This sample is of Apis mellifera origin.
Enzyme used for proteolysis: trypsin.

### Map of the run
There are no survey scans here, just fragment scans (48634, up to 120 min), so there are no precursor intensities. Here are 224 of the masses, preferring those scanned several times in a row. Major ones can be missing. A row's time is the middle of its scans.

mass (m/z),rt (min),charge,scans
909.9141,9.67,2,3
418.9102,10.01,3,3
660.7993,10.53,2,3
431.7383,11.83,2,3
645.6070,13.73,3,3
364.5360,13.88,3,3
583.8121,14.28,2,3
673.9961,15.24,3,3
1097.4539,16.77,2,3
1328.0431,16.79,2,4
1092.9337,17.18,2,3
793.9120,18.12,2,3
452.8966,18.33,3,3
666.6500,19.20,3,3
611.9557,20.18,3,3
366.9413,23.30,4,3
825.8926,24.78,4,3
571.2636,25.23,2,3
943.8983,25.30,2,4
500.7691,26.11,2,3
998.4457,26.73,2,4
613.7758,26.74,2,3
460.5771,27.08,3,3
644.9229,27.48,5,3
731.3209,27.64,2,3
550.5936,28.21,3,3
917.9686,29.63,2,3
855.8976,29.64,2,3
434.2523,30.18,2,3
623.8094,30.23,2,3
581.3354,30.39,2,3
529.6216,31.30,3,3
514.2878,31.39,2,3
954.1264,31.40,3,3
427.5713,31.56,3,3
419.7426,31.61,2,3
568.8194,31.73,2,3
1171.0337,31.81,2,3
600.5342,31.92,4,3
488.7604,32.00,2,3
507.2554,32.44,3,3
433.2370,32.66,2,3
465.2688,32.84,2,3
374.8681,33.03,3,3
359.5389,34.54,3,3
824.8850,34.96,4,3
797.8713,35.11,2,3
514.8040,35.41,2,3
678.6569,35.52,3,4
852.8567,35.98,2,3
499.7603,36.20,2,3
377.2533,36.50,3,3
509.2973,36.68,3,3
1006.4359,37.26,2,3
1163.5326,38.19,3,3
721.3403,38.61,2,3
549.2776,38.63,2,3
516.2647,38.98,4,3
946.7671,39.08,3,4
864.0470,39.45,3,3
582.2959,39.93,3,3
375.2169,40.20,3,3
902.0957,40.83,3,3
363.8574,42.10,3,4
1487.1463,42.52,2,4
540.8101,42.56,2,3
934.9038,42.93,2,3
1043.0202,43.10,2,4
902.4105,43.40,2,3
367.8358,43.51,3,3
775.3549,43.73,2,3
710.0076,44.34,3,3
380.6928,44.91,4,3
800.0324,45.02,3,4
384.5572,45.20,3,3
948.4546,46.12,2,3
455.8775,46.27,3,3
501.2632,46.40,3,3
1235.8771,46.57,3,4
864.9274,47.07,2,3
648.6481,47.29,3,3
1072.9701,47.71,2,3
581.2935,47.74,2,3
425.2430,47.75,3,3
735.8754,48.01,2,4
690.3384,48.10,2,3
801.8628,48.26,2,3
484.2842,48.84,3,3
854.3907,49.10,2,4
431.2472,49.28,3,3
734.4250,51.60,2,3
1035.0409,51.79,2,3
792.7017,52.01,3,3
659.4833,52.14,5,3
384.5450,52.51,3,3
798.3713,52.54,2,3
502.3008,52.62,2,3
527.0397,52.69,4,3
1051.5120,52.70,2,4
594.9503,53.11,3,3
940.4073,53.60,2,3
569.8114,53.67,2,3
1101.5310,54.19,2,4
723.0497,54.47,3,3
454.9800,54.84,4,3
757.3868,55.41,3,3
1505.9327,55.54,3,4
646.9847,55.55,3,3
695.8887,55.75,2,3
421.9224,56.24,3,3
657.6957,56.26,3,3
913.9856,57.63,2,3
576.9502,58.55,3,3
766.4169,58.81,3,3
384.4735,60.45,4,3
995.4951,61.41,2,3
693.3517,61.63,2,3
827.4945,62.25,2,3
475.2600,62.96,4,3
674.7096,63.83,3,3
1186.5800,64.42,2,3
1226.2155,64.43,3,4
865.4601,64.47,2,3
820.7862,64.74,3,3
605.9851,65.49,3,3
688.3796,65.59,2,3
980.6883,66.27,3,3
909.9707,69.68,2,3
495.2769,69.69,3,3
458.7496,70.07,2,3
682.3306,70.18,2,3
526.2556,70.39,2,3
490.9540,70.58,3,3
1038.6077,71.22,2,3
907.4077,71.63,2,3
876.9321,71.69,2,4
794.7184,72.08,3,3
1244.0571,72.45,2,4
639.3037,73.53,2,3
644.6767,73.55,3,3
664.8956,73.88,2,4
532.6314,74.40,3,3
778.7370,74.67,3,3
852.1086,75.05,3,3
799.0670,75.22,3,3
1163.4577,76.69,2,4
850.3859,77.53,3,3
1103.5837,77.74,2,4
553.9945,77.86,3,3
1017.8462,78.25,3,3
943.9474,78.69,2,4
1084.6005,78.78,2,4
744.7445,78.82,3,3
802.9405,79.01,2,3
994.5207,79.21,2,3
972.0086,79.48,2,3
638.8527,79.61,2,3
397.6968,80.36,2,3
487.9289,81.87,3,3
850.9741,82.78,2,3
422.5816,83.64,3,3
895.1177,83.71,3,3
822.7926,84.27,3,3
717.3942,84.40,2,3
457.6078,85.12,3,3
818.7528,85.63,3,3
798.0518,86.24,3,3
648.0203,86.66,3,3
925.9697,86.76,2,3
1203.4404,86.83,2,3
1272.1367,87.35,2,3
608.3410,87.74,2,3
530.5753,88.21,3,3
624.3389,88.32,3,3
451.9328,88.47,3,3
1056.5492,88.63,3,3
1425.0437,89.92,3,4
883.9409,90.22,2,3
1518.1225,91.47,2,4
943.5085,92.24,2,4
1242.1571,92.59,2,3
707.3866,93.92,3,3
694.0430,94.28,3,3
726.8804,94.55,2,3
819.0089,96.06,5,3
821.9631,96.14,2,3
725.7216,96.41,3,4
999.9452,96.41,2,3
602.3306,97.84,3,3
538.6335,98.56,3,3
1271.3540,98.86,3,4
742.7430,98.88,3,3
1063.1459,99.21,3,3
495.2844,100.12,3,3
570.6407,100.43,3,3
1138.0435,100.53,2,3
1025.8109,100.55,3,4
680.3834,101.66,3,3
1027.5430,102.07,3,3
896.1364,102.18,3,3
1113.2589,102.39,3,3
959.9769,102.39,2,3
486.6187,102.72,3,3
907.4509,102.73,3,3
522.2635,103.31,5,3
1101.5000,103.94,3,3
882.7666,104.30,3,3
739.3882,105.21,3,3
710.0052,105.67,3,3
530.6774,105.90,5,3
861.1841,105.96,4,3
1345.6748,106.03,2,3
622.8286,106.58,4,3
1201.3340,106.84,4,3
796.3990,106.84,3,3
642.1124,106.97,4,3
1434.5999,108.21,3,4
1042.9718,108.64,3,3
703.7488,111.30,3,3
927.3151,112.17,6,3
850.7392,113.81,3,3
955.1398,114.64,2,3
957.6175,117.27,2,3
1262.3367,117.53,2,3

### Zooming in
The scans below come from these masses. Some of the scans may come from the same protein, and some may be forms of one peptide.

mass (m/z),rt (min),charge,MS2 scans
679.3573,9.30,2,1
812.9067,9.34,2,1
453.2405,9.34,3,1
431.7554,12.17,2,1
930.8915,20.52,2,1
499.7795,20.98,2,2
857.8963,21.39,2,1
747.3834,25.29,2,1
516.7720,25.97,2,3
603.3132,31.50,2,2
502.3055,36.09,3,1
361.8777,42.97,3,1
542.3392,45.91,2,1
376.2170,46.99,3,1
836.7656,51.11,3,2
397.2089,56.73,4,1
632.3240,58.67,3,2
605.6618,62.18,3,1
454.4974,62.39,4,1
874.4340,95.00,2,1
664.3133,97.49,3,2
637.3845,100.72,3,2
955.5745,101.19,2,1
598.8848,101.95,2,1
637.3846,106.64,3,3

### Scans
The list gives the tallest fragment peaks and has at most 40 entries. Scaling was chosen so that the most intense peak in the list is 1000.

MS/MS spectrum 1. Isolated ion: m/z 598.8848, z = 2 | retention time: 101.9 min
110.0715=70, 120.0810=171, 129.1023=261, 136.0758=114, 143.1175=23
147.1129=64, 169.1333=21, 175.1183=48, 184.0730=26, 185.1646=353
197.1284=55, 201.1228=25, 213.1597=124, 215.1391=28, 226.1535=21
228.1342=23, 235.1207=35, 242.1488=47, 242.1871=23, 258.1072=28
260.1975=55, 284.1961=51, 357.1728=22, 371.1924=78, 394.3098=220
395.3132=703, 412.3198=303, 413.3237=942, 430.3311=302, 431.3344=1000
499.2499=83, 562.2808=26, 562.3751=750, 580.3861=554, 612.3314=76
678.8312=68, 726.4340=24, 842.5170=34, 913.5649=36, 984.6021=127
Best hit: IVAAVQEILKL - about even, 60%; or none of these - about even, 40%
Source protein: transketolase (550804, A0A7M7R943), if the peptide is right
Ions assigned:
| m/z | ion |
|---|---|
| 185.1646 | a2 |
| 213.1597 | b2 |
| 242.1871 | y2-H2O |
| 260.1975 | y2 |
| 284.1961 | b3 |
| 726.4340 | y6-NH3 |
| 913.5649 | y8 |
| 984.6021 | y9 |

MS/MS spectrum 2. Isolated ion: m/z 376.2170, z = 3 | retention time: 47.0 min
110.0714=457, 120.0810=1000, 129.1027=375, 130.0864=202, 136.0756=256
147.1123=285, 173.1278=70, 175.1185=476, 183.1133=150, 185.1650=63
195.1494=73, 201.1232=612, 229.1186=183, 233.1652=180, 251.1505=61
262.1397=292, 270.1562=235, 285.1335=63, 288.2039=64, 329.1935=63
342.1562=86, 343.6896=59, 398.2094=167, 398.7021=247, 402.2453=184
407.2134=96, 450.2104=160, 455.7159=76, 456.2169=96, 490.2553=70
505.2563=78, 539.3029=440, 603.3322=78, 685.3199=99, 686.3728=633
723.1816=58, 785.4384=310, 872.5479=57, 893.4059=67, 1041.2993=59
Best hit: LDIVFHNIR - almost certain, 99%
Source protein: 26S proteasome non-ATPase regulatory subunit 6 (552319, A0A7M7GXV2)
Ions assigned:
| m/z | ion |
|---|---|
| 110.0714 | H immonium |
| 120.0810 | F immonium |
| 175.1185 | y1 |
| 201.1232 | a2 |
| 229.1186 | b2 |
| 270.1562 | y4 2+ |
| 285.1335 | internal FH |
| 288.2039 | y2 |
| 343.6896 | y5 2+ |
| 402.2453 | y3 |
| 539.3029 | y4 |
| 686.3728 | y5 |
| 785.4384 | y6 |

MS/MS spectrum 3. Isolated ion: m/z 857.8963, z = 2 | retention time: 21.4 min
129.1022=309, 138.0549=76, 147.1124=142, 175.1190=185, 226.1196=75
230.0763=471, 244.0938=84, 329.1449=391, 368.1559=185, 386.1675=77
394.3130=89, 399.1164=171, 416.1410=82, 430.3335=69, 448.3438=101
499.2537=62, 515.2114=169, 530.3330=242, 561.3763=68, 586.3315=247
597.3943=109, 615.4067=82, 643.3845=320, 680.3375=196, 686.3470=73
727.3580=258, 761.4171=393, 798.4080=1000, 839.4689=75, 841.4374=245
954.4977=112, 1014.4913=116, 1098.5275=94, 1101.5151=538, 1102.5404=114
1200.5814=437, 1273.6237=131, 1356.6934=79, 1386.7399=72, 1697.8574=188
Best hit: DNEGVVSTDPDSVQPR - almost certain, 99%
Source protein: Uncharacterized protein LOC409781 (409781, A0A7M7GRT3)
Ions assigned:
| m/z | ion |
|---|---|
| 175.1190 | y1 |
| 226.1196 | internal QP |
| 230.0763 | b2 |
| 244.0938 | internal NE |
| 399.1164 | b4-NH3 |
| 416.1410 | b4 |
| 515.2114 | b5 |
| 586.3315 | y5 |
| 798.4080 | y7 |
| 1014.4913 | y9 |
| 1101.5151 | y10 |
| 1200.5814 | y11 |
| 1356.6934 | y13 |

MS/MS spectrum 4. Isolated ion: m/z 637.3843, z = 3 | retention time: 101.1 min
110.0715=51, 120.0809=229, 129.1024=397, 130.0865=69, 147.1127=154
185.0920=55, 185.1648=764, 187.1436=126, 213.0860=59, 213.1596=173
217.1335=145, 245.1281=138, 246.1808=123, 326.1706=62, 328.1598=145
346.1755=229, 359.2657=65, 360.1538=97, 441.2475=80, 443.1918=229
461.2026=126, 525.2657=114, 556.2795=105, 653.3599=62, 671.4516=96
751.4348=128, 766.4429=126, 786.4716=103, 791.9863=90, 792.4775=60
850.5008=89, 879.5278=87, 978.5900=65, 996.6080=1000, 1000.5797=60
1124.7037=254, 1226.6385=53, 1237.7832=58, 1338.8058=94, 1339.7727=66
Best hit: VIDPFTIKPLDAQLIVK - almost certain, 99%
Source protein: transketolase (550804, A0A7M7R943)
Ions assigned:
| m/z | ion |
|---|---|
| 120.0809 | F immonium |
| 129.1024 | y1-H2O |
| 130.0865 | y1-NH3 |
| 147.1127 | y1 |
| 185.0920 | internal DP-CO |
| 185.1648 | a2 |
| 213.0860 | internal DP |
| 213.1596 | b2 |
| 217.1335 | internal PF-CO |
| 245.1281 | internal PF |
| 246.1808 | y2 |
| 326.1706 | internal IDP |
| 346.1755 | internal PFT |
| 359.2657 | y3 |
| 360.1538 | internal DPF |
| 461.2026 | internal DPFT |
| 525.2657 | internal PLDAQ |
| 786.4716 | y7 |
| 791.9863 | y14 2+ |
| 978.5900 | y9-H2O |
| 996.6080 | y9 |
| 1124.7037 | y10 |
| 1237.7832 | y11 |

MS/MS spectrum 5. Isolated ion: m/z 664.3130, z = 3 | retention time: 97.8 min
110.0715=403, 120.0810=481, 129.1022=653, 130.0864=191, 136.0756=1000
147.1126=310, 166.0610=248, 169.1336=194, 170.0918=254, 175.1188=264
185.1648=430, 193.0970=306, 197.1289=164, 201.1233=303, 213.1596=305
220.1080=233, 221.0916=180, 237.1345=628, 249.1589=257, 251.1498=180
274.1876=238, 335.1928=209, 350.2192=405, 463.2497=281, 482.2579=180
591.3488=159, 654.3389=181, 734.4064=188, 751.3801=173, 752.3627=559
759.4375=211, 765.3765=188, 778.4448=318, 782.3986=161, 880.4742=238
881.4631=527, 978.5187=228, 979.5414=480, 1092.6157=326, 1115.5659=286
Best hit: NMEQLKELDDAIEDAEK - about even, 60%; or none of these - about even, 40%
Source protein: 26S proteasome non-ATPase regulatory subunit 6 (552319, A0A7M7GXV2), if the peptide is right
Ions assigned:
| m/z | ion |
|---|---|
| 129.1022 | y1-H2O |
| 130.0864 | y1-NH3 |
| 147.1126 | y1 |
| 765.3765 | b13 2+ |

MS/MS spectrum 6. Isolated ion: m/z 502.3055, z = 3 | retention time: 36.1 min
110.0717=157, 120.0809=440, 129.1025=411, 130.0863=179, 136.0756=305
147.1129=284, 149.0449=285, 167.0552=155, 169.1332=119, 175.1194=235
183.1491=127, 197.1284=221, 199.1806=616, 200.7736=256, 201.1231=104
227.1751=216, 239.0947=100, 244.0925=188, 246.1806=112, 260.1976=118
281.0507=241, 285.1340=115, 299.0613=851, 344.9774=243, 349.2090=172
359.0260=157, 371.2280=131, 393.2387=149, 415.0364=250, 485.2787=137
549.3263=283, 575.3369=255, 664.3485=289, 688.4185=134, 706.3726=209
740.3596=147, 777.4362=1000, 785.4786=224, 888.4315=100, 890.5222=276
Best hit: unknown

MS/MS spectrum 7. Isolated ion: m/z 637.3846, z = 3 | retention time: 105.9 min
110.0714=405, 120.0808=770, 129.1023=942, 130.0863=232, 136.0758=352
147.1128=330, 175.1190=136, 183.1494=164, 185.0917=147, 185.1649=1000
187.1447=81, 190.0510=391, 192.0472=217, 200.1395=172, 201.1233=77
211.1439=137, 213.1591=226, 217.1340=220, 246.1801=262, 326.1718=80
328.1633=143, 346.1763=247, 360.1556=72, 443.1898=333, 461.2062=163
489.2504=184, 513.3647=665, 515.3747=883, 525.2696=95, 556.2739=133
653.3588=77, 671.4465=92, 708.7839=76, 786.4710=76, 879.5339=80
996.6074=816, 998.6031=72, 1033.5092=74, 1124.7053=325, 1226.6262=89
Same precursor as scan 4, but 5 min later. Recurring here: that scan's b2, y1, y2, y7, y9 and y10.
Best hit: VIDPFTIKPLDAQLIVK - highly likely, 90%
Source protein: transketolase (550804, A0A7M7R943)
Ions assigned:
| m/z | ion |
|---|---|
| 120.0808 | F immonium |
| 129.1023 | y1-H2O |
| 130.0863 | y1-NH3 |
| 147.1128 | y1 |
| 185.1649 | a2 |
| 213.1591 | b2 |
| 246.1801 | y2 |
| 326.1718 | internal IDP |
| 328.1633 | internal PFT-H2O |
| 346.1763 | internal PFT |
| 360.1556 | internal DPF |
| 461.2062 | internal DPFT |
| 525.2696 | internal PLDAQ |
| 671.4465 | y6 |
| 786.4710 | y7 |
| 996.6074 | y9 |
| 1124.7053 | y10 |

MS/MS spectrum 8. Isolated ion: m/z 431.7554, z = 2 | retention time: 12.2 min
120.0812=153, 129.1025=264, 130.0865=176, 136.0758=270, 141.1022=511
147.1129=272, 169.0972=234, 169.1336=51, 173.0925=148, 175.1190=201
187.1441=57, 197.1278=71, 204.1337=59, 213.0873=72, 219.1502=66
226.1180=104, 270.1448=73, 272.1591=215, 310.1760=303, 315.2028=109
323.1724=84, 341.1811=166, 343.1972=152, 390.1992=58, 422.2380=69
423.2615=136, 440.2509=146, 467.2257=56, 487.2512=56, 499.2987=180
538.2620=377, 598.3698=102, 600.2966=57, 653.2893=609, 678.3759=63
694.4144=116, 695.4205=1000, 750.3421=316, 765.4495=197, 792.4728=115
Best hit: PATAVIYK - almost certain, 99%
Source protein: transketolase (550804, A0A7M7R943)
Ions assigned:
| m/z | ion |
|---|---|
| 129.1025 | y1-H2O |
| 130.0865 | y1-NH3 |
| 136.0758 | Y immonium |
| 141.1022 | a2 |
| 147.1129 | y1 |
| 169.0972 | b2 |
| 270.1448 | b3 |
| 272.1591 | internal TAV |
| 310.1760 | y2 |
| 323.1724 | b4-H2O |
| 341.1811 | b4 |
| 343.1972 | internal ATAV |
| 422.2380 | b5-H2O |
| 423.2615 | y3 |
| 440.2509 | b5 |
| 694.4144 | y6 |
| 765.4495 | y7 |

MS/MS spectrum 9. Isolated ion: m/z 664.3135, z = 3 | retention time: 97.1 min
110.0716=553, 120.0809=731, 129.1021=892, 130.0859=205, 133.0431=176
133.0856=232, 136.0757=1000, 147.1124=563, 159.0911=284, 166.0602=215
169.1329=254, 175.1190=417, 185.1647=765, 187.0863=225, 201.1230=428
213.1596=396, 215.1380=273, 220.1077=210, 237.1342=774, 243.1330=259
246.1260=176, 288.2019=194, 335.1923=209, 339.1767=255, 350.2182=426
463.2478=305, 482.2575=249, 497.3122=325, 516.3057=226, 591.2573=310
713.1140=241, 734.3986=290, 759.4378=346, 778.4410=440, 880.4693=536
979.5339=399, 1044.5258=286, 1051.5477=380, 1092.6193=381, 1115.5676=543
Best hit: NMEQLKELDDAIEDAEK - about even, 60%; or none of these - about even, 40%
Source protein: 26S proteasome non-ATPase regulatory subunit 6 (552319, A0A7M7GXV2), if the peptide is right
Ions assigned:
| m/z | ion |
|---|---|
| 129.1021 | y1-H2O |
| 130.0859 | y1-NH3 |
| 147.1124 | y1 |
| 591.2573 | y5 |

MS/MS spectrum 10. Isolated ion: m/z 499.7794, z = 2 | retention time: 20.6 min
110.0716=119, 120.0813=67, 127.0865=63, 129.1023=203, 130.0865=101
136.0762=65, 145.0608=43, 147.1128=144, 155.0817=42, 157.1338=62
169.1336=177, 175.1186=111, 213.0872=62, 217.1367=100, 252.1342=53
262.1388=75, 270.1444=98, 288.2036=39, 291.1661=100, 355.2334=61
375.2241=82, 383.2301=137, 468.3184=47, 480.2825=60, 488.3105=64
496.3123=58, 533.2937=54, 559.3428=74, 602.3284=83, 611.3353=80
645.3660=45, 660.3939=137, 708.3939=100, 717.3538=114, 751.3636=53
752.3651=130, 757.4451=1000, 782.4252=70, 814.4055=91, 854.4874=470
Best hit: SGPPTALLDK - almost certain, 99%
Source protein: transketolase (550804, A0A7M7R943)
Ions assigned:
| m/z | ion |
|---|---|
| 127.0865 | internal GP-CO |
| 129.1023 | y1-H2O |
| 130.0865 | y1-NH3 |
| 145.0608 | b2 |
| 147.1128 | y1 |
| 155.0817 | internal GP |
| 252.1342 | internal GPP |
| 262.1388 | y2 |
| 270.1444 | internal PTA |
| 375.2241 | y3 |
| 383.2301 | internal PTAL |
| 480.2825 | internal PPTAL |
| 488.3105 | y4 |
| 496.3123 | internal PTALL |
| 559.3428 | y5 |
| 611.3353 | internal PTALLD |
| 660.3939 | y6 |
| 757.4451 | y7 |
| 854.4874 | y8 |

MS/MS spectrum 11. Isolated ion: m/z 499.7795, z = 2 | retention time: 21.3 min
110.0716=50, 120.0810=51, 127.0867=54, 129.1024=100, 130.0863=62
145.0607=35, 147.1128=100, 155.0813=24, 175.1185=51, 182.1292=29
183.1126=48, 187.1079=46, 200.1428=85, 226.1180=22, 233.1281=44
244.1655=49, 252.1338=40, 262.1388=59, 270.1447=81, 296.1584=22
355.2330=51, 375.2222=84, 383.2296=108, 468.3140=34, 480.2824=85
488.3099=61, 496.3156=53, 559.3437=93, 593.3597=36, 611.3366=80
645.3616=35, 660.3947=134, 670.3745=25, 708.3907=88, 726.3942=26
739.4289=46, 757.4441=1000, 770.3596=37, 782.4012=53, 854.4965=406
Same precursor as scan 10. The peaks in common include that scan's y1, y2, y3, y4, y5, y6, y7 and y8.
Best hit: SGPPTALLDK - almost certain, 99%
Source protein: transketolase (550804, A0A7M7R943)
Ions assigned:
| m/z | ion |
|---|---|
| 127.0867 | internal GP-CO |
| 129.1024 | y1-H2O |
| 130.0863 | y1-NH3 |
| 145.0607 | b2 |
| 147.1128 | y1 |
| 155.0813 | internal GP |
| 252.1338 | internal GPP |
| 262.1388 | y2 |
| 270.1447 | internal PTA |
| 296.1584 | internal PPT |
| 375.2222 | y3 |
| 383.2296 | internal PTAL |
| 480.2824 | internal PPTAL |
| 488.3099 | y4 |
| 496.3156 | internal PTALL |
| 559.3437 | y5 |
| 611.3366 | internal PTALLD |
| 660.3947 | y6 |
| 739.4289 | y7-H2O |
| 757.4441 | y7 |
| 854.4965 | y8 |

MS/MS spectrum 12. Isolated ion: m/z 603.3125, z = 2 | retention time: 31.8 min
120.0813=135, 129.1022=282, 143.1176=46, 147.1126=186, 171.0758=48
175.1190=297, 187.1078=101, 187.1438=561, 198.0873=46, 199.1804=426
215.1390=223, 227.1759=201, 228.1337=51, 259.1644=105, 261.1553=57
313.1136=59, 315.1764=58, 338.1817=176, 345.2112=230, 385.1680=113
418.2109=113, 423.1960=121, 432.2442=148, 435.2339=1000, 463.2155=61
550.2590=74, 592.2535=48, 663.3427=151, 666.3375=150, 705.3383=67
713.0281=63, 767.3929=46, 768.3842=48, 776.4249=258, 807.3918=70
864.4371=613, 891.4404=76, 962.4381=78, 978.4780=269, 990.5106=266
Best hit: QSDVIIDPYR - almost certain, 99%
Source protein: Alpha-methylacyl-CoA racemase (412341, A0A7M7TFH0)
Ions assigned:
| m/z | ion |
|---|---|
| 175.1190 | y1 |
| 198.0873 | b2-H2O |
| 313.1136 | b3-H2O |
| 338.1817 | y2 |
| 418.2109 | y3-NH3 |
| 435.2339 | y3 |
| 550.2590 | y4 |
| 663.3427 | y5 |
| 776.4249 | y6 |
| 990.5106 | y8 |

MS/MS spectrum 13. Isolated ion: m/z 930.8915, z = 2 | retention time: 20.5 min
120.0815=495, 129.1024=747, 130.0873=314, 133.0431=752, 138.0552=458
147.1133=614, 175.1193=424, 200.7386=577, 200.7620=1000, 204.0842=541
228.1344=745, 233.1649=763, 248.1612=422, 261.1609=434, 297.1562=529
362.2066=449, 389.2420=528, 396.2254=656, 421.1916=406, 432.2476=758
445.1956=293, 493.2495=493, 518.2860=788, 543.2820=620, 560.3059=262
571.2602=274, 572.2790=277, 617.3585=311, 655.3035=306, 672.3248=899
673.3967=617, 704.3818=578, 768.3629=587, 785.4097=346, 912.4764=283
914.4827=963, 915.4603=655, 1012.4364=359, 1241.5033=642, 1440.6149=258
Best hit: LFC(+57.02)AQNDDESSTMNTK - almost certain, 99%
Source protein: Solute carrier family 22 member 21 (LOC408302, A0A7M7MPH7)
Ions assigned:
| m/z | ion |
|---|---|
| 120.0815 | F immonium |
| 129.1024 | y1-H2O |
| 130.0873 | y1-NH3 |
| 133.0431 | C(cam) immonium |
| 147.1133 | y1 |
| 233.1649 | a2 |
| 248.1612 | y2 |
| 261.1609 | b2 |
| 362.2066 | y3 |
| 421.1916 | b3 |
| 493.2495 | y4 |
| 768.3629 | y7 |
| 1012.4364 | y9 |
| 1241.5033 | y11 |
| 1440.6149 | y13 |

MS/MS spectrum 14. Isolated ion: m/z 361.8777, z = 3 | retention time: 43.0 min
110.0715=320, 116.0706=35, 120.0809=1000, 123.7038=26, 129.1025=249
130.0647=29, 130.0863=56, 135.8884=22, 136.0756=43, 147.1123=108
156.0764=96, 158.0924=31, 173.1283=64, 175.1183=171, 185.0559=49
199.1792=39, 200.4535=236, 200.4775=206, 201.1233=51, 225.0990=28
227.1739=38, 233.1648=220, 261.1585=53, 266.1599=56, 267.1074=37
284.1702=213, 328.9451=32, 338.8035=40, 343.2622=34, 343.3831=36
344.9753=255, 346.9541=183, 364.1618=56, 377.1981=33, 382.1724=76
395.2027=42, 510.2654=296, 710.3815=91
Best hit: FLLSLPEHK - highly likely, 85%; or none of these - less likely, 15%
Source protein: 26S proteasome non-ATPase regulatory subunit 6 (552319, A0A7M7GXV2)
Ions assigned:
| m/z | ion |
|---|---|
| 110.0715 | H immonium |
| 120.0809 | F immonium |
| 129.1025 | y1-H2O |
| 130.0863 | y1-NH3 |
| 147.1123 | y1 |
| 173.1283 | internal LS-CO |
| 199.1792 | internal LL-CO |
| 201.1233 | internal LS |
| 227.1739 | internal LL |
| 233.1648 | a2 |
| 261.1585 | b2 |
| 266.1599 | y2-H2O |
| 267.1074 | internal EH |
| 284.1702 | y2 |
| 364.1618 | internal PEH |
| 395.2027 | y3-H2O |
| 510.2654 | y4 |
| 710.3815 | y6 |

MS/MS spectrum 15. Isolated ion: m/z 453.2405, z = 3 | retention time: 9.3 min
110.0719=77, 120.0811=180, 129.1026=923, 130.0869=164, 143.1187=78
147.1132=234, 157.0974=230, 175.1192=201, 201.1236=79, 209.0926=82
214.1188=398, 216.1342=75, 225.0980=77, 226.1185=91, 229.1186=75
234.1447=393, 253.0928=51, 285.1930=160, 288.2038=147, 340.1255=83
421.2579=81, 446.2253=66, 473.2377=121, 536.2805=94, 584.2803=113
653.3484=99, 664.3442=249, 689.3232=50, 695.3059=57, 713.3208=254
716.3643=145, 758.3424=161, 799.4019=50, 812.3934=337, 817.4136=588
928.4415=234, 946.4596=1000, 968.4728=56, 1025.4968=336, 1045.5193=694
Best hit: VGGVVETNRPDSK - almost certain, 99%
Source protein: 26S proteasome non-ATPase regulatory subunit 6 (552319, A0A7M7GXV2)
Ions assigned:
| m/z | ion |
|---|---|
| 129.1026 | a2 |
| 130.0869 | y1-NH3 |
| 147.1132 | y1 |
| 157.0974 | b2 |
| 201.1236 | internal VE-CO |
| 214.1188 | b3 |
| 216.1342 | y2-H2O |
| 229.1186 | internal VE |
| 234.1447 | y2 |
| 446.2253 | y4 |
| 716.3643 | y6 |
| 799.4019 | y7-H2O |
| 817.4136 | y7 |
| 928.4415 | y8-H2O |
| 946.4596 | y8 |
| 1045.5193 | y9 |

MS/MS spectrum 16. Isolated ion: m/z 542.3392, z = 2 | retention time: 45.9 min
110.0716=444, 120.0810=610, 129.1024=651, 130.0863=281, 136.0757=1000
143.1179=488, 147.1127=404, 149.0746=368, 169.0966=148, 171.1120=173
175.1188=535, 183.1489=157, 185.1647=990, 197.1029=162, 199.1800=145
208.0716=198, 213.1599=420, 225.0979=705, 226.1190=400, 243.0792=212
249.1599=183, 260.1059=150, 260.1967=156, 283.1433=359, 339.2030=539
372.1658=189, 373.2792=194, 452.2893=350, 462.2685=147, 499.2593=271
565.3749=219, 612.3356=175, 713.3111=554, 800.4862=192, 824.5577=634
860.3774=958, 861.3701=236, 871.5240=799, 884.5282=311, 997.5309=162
Best hit: IVAAVQEILK - highly likely, 90%
Source protein: transketolase (550804, A0A7M7R943)
Ions assigned:
| m/z | ion |
|---|---|
| 129.1024 | y1-H2O |
| 130.0863 | y1-NH3 |
| 147.1127 | y1 |
| 185.1647 | a2 |
| 213.1599 | b2 |
| 260.1967 | y2 |
| 373.2792 | y3 |
| 800.4862 | y7 |
| 871.5240 | y8 |

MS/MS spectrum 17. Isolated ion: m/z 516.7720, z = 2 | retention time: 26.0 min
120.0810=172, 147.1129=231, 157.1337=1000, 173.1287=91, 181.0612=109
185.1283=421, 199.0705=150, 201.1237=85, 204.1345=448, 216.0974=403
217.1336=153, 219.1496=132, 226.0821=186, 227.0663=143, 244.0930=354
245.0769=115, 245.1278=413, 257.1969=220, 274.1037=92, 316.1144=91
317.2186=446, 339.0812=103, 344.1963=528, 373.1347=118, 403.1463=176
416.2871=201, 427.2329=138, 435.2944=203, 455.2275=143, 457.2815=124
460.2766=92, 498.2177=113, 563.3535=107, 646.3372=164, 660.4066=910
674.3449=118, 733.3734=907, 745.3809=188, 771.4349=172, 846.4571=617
Best hit: NEEPFVIGK - almost certain, 99%
Source protein: transketolase (550804, A0A7M7R943)
Ions assigned:
| m/z | ion |
|---|---|
| 120.0810 | F immonium |
| 147.1129 | y1 |
| 204.1345 | y2 |
| 216.0974 | a2 |
| 226.0821 | b2-H2O |
| 227.0663 | b2-NH3 |
| 244.0930 | b2 |
| 317.2186 | y3 |
| 344.1963 | internal PFV |
| 373.1347 | b3 |
| 416.2871 | y4 |
| 457.2815 | internal PFVI |
| 563.3535 | y5 |
| 660.4066 | y6 |
| 771.4349 | y7-H2O |
Further peaks fit a co-eluting peptide: AIISADELAK (2+), giving b2 185.1283, y4 460.2766, y6 646.3372, y7 733.3734, y8 846.4571

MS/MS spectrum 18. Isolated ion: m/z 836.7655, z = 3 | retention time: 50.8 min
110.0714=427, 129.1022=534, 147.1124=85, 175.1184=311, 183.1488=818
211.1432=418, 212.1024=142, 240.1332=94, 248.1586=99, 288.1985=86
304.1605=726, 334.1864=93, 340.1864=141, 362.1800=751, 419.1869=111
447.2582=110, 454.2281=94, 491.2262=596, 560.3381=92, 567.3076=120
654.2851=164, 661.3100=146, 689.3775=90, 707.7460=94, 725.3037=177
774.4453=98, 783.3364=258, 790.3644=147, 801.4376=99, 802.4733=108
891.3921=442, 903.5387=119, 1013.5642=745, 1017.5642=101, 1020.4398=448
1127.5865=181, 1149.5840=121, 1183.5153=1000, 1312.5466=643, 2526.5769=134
Best hit: PLENLEEEGLEKNPNLELAQTK - almost certain, 99%
Source protein: 26S proteasome non-ATPase regulatory subunit 6 (552319, A0A7M7GXV2)
Ions assigned:
| m/z | ion |
|---|---|
| 129.1022 | y1-H2O |
| 147.1124 | y1 |
| 183.1488 | a2 |
| 211.1432 | b2 |
| 248.1586 | y2 |
| 340.1864 | b3 |
| 447.2582 | y4 |
| 454.2281 | b4 |
| 560.3381 | y5 |
| 567.3076 | b5 |
| 689.3775 | y6 |
| 802.4733 | y7 |
| 1013.5642 | y9 |
| 1127.5865 | y10 |
| 1149.5840 | y20 2+ |

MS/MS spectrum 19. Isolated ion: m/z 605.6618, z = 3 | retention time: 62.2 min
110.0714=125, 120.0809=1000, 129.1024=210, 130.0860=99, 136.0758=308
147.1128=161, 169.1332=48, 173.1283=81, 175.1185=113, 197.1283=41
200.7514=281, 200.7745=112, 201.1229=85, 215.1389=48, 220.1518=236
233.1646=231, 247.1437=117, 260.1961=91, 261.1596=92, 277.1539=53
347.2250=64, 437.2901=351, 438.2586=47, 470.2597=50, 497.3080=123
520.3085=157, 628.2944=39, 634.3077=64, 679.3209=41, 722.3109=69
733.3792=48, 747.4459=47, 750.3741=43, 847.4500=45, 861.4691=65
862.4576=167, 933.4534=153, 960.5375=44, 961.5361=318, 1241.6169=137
Compared with scan 14, the neutral mass is about 731.35 Da heavier. The peaks in common include scan 14's b2 and y1. Moved by the same mass: that scan's y4 to 1241.6169 (y10 here).
Best hit: FLLSLPEHKDDPYLK - highly likely, 90%
Source protein: 26S proteasome non-ATPase regulatory subunit 6 (552319, A0A7M7GXV2)
Ions assigned:
| m/z | ion |
|---|---|
| 110.0714 | H immonium |
| 120.0809 | F immonium |
| 129.1024 | y1-H2O |
| 130.0860 | y1-NH3 |
| 136.0758 | Y immonium |
| 147.1128 | y1 |
| 173.1283 | internal LS-CO |
| 201.1229 | internal LS |
| 233.1646 | a2 |
| 260.1961 | y2 |
| 261.1596 | b2 |
| 277.1539 | internal YL |
| 520.3085 | y4 |
| 722.3109 | internal PEHKDD |
| 750.3741 | y6 |
| 1241.6169 | y10 |

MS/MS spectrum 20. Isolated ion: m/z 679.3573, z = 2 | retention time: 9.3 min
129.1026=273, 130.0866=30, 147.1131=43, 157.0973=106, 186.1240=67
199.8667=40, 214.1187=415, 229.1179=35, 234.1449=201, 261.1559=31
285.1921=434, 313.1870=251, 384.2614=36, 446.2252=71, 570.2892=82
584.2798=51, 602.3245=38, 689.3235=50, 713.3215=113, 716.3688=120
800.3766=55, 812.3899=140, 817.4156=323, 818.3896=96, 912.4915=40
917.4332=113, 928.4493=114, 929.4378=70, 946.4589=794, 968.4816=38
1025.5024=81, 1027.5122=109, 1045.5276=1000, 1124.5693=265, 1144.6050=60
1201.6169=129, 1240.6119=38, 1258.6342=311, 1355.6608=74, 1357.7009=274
Same neutral mass as scan 15, at another charge and at about the same time. Recurring here: that scan's b3, y1, y2, y4, y6, y7, y8 and y9.
Best hit: VGGVVETNRPDSK - almost certain, 99%
Source protein: 26S proteasome non-ATPase regulatory subunit 6 (552319, A0A7M7GXV2)
Ions assigned:
| m/z | ion |
|---|---|
| 129.1026 | a2 |
| 130.0866 | y1-NH3 |
| 147.1131 | y1 |
| 157.0973 | b2 |
| 186.1240 | a3 |
| 214.1187 | b3 |
| 229.1179 | internal VE |
| 234.1449 | y2 |
| 285.1921 | a4 |
| 313.1870 | b4 |
| 446.2252 | y4 |
| 602.3245 | y5 |
| 716.3688 | y6 |
| 817.4156 | y7 |
| 912.4915 | b9 |
| 928.4493 | y8-H2O |
| 929.4378 | y8-NH3 |
| 946.4589 | y8 |
| 1027.5122 | y9-H2O |
| 1045.5276 | y9 |
| 1124.5693 | b11 |
| 1144.6050 | y10 |
| 1201.6169 | y11 |
| 1258.6342 | y12 |
| 1357.7009 | p |

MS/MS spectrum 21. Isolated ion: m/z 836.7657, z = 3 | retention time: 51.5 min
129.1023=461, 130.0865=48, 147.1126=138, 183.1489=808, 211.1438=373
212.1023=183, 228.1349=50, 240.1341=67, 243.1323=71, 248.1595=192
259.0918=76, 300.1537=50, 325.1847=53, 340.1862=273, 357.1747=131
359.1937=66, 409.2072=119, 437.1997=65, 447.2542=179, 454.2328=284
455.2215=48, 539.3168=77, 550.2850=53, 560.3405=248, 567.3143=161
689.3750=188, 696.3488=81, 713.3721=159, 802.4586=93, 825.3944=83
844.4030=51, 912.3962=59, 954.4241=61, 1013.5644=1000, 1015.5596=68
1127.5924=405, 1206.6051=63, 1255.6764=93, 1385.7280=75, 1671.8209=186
Same precursor as scan 18. The peaks in common include scan 18's y1, y2, y4, y5, y6, y7, y9 and y10.
Best hit: PLENLEEEGLEKNPNLELAQTK - almost certain, 99%
Source protein: 26S proteasome non-ATPase regulatory subunit 6 (552319, A0A7M7GXV2)
Ions assigned:
| m/z | ion |
|---|---|
| 129.1023 | y1-H2O |
| 130.0865 | y1-NH3 |
| 147.1126 | y1 |
| 183.1489 | a2 |
| 211.1438 | b2 |
| 212.1023 | internal NP |
| 228.1349 | internal NL |
| 243.1323 | internal LE |
| 248.1595 | y2 |
| 259.0918 | internal EE |
| 300.1537 | internal EGL |
| 325.1847 | internal PNL |
| 340.1862 | b3 |
| 357.1747 | internal LEN |
| 359.1937 | y3-NH3 |
| 437.1997 | b4-NH3 |
| 447.2542 | y4 |
| 454.2328 | b4 |
| 539.3168 | a5 |
| 550.2850 | b5-NH3 |
| 560.3405 | y5 |
| 567.3143 | b5 |
| 689.3750 | y6 |
| 696.3488 | b6 |
| 802.4586 | y7 |
| 825.3944 | b7 |
| 954.4241 | b8 |
| 1013.5644 | y9 |
| 1127.5924 | y10 |
| 1255.6764 | y11 |

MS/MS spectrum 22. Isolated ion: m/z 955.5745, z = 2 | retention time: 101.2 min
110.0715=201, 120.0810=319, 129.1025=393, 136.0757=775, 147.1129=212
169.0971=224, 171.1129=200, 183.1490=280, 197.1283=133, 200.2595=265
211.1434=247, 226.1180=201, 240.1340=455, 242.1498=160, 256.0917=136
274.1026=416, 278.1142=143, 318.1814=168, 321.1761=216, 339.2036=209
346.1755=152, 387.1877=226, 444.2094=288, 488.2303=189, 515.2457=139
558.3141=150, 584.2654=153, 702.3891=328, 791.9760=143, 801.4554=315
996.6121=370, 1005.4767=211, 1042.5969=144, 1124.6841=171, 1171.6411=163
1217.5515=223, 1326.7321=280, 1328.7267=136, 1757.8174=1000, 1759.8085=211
Same neutral mass as scan 4, in a different charge state and at about the same time. Recurring here: scan 4's y1, y9 and y14 2+.
Best hit: VIDPFTIKPLDAQLIVK - highly likely, 90%
Source protein: transketolase (550804, A0A7M7R943)
Ions assigned:
| m/z | ion |
|---|---|
| 120.0810 | F immonium |
| 129.1025 | y1-H2O |
| 147.1129 | y1 |
| 791.9760 | y14 2+ |
| 996.6121 | y9 |
| 1124.6841 | b10 |

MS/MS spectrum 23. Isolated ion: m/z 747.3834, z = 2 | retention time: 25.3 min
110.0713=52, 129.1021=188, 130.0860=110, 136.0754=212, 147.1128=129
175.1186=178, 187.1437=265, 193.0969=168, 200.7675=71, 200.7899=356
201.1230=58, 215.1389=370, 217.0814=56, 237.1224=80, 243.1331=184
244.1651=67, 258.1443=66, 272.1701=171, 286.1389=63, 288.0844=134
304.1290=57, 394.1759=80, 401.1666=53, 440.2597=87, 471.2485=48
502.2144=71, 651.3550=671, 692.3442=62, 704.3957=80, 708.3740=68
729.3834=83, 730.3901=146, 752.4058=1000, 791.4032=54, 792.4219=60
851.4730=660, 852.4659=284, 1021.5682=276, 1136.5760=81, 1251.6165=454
Best hit: IEDDGLVTPNPAPR - almost certain, 99%
Source protein: Alpha-methylacyl-CoA racemase (412341, A0A7M7TFH0)
Ions assigned:
| m/z | ion |
|---|---|
| 175.1186 | y1 |
| 201.1230 | internal VT |
| 215.1389 | a2 |
| 243.1331 | b2 |
| 272.1701 | y2 |
| 286.1389 | internal DGL |
| 401.1666 | internal DDGL |
| 440.2597 | y4 |
| 651.3550 | y6 |
| 752.4058 | y7 |
| 851.4730 | y8 |
| 1021.5682 | y10 |
| 1251.6165 | y12 |

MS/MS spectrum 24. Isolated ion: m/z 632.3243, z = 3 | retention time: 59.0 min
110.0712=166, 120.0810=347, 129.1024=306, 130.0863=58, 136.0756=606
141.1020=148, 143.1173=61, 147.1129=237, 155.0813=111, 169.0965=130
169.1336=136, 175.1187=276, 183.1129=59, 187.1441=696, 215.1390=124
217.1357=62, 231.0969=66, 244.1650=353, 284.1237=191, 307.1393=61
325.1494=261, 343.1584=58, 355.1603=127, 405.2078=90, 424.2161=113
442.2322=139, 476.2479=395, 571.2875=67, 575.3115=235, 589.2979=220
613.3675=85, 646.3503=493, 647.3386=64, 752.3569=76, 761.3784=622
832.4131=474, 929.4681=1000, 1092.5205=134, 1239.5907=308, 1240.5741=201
Best hit: TIPGSTVFYPADAVATER - almost certain, 99%
Source protein: transketolase (550804, A0A7M7R943)
Ions assigned:
| m/z | ion |
|---|---|
| 120.0810 | F immonium |
| 136.0756 | Y immonium |
| 141.1020 | internal PA-CO |
| 155.0813 | internal PG |
| 169.0965 | internal PA |
| 175.1187 | y1 |
| 187.1441 | a2 |
| 215.1390 | b2 |
| 231.0969 | internal TE |
| 284.1237 | internal PAD |
| 343.1584 | internal PGST |
| 355.1603 | internal PADA |
| 405.2078 | y3 |
| 476.2479 | y4 |
| 575.3115 | y5 |
| 589.2979 | internal PGSTVF |
| 646.3503 | y6 |
| 761.3784 | y7 |
| 832.4131 | y8 |
| 929.4681 | y9 |
| 1092.5205 | y10 |
| 1239.5907 | y11 |

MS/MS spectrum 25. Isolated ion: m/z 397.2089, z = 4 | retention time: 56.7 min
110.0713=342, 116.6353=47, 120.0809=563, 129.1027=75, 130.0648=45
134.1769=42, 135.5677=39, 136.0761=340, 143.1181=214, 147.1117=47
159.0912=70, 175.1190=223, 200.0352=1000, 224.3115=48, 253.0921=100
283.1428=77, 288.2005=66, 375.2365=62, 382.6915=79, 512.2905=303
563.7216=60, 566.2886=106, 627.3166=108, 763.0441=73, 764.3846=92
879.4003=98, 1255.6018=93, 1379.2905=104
Best hit: IGLFYLDHDHVTR - almost certain, 99%
Source protein: 26S proteasome non-ATPase regulatory subunit 6 (552319, A0A7M7GXV2)
Ions assigned:
| m/z | ion |
|---|---|
| 110.0713 | H immonium |
| 120.0809 | F immonium |
| 136.0761 | Y immonium |
| 143.1181 | a2 |
| 175.1190 | y1 |
| 253.0921 | internal DH |
| 375.2365 | y3 |
| 382.6915 | y6 2+ |
| 512.2905 | y4 |
| 627.3166 | y5 |
| 764.3846 | y6 |
| 879.4003 | y7 |

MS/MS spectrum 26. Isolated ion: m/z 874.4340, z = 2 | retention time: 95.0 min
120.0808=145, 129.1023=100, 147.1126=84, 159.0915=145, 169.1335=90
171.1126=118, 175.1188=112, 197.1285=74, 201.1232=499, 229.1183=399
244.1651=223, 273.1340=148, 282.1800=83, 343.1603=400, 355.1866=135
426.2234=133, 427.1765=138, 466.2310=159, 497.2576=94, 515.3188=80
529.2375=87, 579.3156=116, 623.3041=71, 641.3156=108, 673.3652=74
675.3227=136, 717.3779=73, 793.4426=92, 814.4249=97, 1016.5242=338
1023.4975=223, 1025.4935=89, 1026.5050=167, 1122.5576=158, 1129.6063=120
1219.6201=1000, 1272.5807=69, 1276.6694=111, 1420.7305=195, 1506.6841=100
Best hit: DLNWPVDDTLLTSMK - almost certain, 99%
Source protein: 26S proteasome non-ATPase regulatory subunit 6 (552319, A0A7M7GXV2)
Ions assigned:
| m/z | ion |
|---|---|
| 129.1023 | y1-H2O |
| 147.1126 | y1 |
| 159.0915 | W immonium |
| 169.1335 | internal PV-CO |
| 197.1285 | internal PV |
| 201.1232 | a2 |
| 229.1183 | b2 |
| 343.1603 | b3 |
| 466.2310 | y4 |
| 529.2375 | b4 |
| 579.3156 | y5 |
| 641.3156 | internal PVDDTL |
| 793.4426 | y7 |
| 1023.4975 | y9 |
| 1122.5576 | y10 |
| 1219.6201 | y11 |

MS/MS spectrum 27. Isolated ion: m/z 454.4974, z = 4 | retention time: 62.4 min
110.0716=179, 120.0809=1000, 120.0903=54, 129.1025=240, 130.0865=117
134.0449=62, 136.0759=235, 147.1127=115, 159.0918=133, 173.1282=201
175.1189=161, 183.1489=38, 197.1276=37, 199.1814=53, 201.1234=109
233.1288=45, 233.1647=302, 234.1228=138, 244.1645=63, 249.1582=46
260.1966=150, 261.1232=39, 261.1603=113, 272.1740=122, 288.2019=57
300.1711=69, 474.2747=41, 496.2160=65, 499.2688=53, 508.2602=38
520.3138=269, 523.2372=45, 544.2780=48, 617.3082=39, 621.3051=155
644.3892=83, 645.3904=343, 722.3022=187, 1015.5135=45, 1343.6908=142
The same neutral mass as scan 19, at another charge and at about the same time. The peaks in common include that scan's b2, y1, y2 and y4.
Best hit: FLLSLPEHKDDPYLK - highly likely, 90%
Source protein: 26S proteasome non-ATPase regulatory subunit 6 (552319, A0A7M7GXV2)
Ions assigned:
| m/z | ion |
|---|---|
| 110.0716 | H immonium |
| 120.0809 | F immonium |
| 129.1025 | y1-H2O |
| 130.0865 | y1-NH3 |
| 136.0759 | Y immonium |
| 147.1127 | y1 |
| 173.1282 | internal LS-CO |
| 201.1234 | internal LS |
| 233.1288 | internal PY-CO |
| 233.1647 | a2 |
| 260.1966 | y2 |
| 261.1232 | internal PY |
| 261.1603 | b2 |
| 496.2160 | internal HKDD |
| 508.2602 | y8 2+ |
| 520.3138 | y4 |
| 621.3051 | y10 2+ |
| 1015.5135 | y8 |

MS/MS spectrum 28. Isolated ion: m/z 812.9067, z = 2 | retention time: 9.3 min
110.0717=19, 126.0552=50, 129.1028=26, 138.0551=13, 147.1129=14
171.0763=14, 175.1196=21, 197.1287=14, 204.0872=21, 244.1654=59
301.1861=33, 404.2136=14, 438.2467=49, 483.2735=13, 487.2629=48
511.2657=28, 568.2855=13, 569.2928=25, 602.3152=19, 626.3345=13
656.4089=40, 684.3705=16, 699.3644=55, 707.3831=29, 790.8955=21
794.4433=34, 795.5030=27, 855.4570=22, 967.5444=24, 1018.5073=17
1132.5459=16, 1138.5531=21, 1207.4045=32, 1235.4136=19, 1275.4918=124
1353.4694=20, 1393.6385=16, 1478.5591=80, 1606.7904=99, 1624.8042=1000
Best hit: LTSSSNYTQRPQSR - about even, 60%; or none of these - about even, 40%
Source protein: THO complex subunit 4 (LOC725396, A0A7M7LKK4), if the peptide is right
Ions assigned:
| m/z | ion |
|---|---|
| 175.1196 | y1 |
| 197.1287 | b2-H2O |
| 487.2629 | y4 |
| 626.3345 | y5-NH3 |
| 855.4570 | y7-NH3 |
| 1018.5073 | y8-NH3 |
| 1132.5459 | y9-NH3 |
| 1138.5531 | b10 |
| 1393.6385 | y12-NH3 |
| 1624.8042 | p |

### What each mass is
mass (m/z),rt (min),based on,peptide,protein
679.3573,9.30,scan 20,VGGVVETNRPDSK,26S proteasome non-ATPase regulatory subunit 6 (A0A7M7GXV2)
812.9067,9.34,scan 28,LTSSSNYTQRPQSR (uncertain),"THO complex subunit 4 (A0A7M7LKK4), if the peptide is right"
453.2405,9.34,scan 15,VGGVVETNRPDSK,26S proteasome non-ATPase regulatory subunit 6 (A0A7M7GXV2)
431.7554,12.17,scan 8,PATAVIYK,transketolase (A0A7M7R943)
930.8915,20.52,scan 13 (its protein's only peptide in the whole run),LFC(+57.02)AQNDDESSTMNTK,Solute carrier family 22 member 21 (A0A7M7MPH7) (rests on one peptide)
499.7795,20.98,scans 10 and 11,SGPPTALLDK,transketolase (A0A7M7R943)
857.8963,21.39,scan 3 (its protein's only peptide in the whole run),DNEGVVSTDPDSVQPR,Uncharacterized protein LOC409781 (A0A7M7GRT3) (rests on one peptide)
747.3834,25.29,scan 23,IEDDGLVTPNPAPR,Alpha-methylacyl-CoA racemase (A0A7M7TFH0)
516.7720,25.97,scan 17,NEEPFVIGK,transketolase (A0A7M7R943)
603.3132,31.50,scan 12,QSDVIIDPYR,Alpha-methylacyl-CoA racemase (A0A7M7TFH0)
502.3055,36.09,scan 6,no label,-
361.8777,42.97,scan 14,FLLSLPEHK,26S proteasome non-ATPase regulatory subunit 6 (A0A7M7GXV2)
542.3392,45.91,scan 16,IVAAVQEILK,transketolase (A0A7M7R943)
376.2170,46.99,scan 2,LDIVFHNIR,26S proteasome non-ATPase regulatory subunit 6 (A0A7M7GXV2)
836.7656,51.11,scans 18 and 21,PLENLEEEGLEKNPNLELAQTK,26S proteasome non-ATPase regulatory subunit 6 (A0A7M7GXV2)
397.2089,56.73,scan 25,IGLFYLDHDHVTR,26S proteasome non-ATPase regulatory subunit 6 (A0A7M7GXV2)
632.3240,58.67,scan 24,TIPGSTVFYPADAVATER,transketolase (A0A7M7R943)
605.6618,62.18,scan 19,FLLSLPEHKDDPYLK,26S proteasome non-ATPase regulatory subunit 6 (A0A7M7GXV2)
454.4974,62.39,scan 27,FLLSLPEHKDDPYLK,26S proteasome non-ATPase regulatory subunit 6 (A0A7M7GXV2)
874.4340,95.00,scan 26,DLNWPVDDTLLTSMK,26S proteasome non-ATPase regulatory subunit 6 (A0A7M7GXV2)
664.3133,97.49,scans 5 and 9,NMEQLKELDDAIEDAEK (uncertain),"26S proteasome non-ATPase regulatory subunit 6 (A0A7M7GXV2), if the peptide is right"
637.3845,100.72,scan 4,VIDPFTIKPLDAQLIVK,transketolase (A0A7M7R943)
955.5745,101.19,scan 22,VIDPFTIKPLDAQLIVK,transketolase (A0A7M7R943)
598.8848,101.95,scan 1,IVAAVQEILKL (uncertain),"transketolase (A0A7M7R943), if the peptide is right"
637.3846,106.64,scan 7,VIDPFTIKPLDAQLIVK,transketolase (A0A7M7R943)

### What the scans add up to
- Scans 2, 14, 15, 18, 19, 20, 21, 25, 26 and 27: 7 peptides of 26S proteasome non-ATPase regulatory subunit 6 (552319, A0A7M7GXV2). These scans cover residues 2-38, 60-74, 138-159 and 350-362 of its 389 residues. Scans 5 and 9 may belong here too.
- Scans 4, 7, 8, 10, 11, 16, 17, 22 and 24: 6 peptides of transketolase (550804, A0A7M7R943). These scans cover residues 444-461, 480-496, 536-552, 600-609 and 617-626 of its 627 residues. Scan 1 may belong here too.
- Scans 12 and 23: 2 peptides of Alpha-methylacyl-CoA racemase (412341, A0A7M7TFH0). These scans cover residues 73-82 and 314-327 of its 380 residues.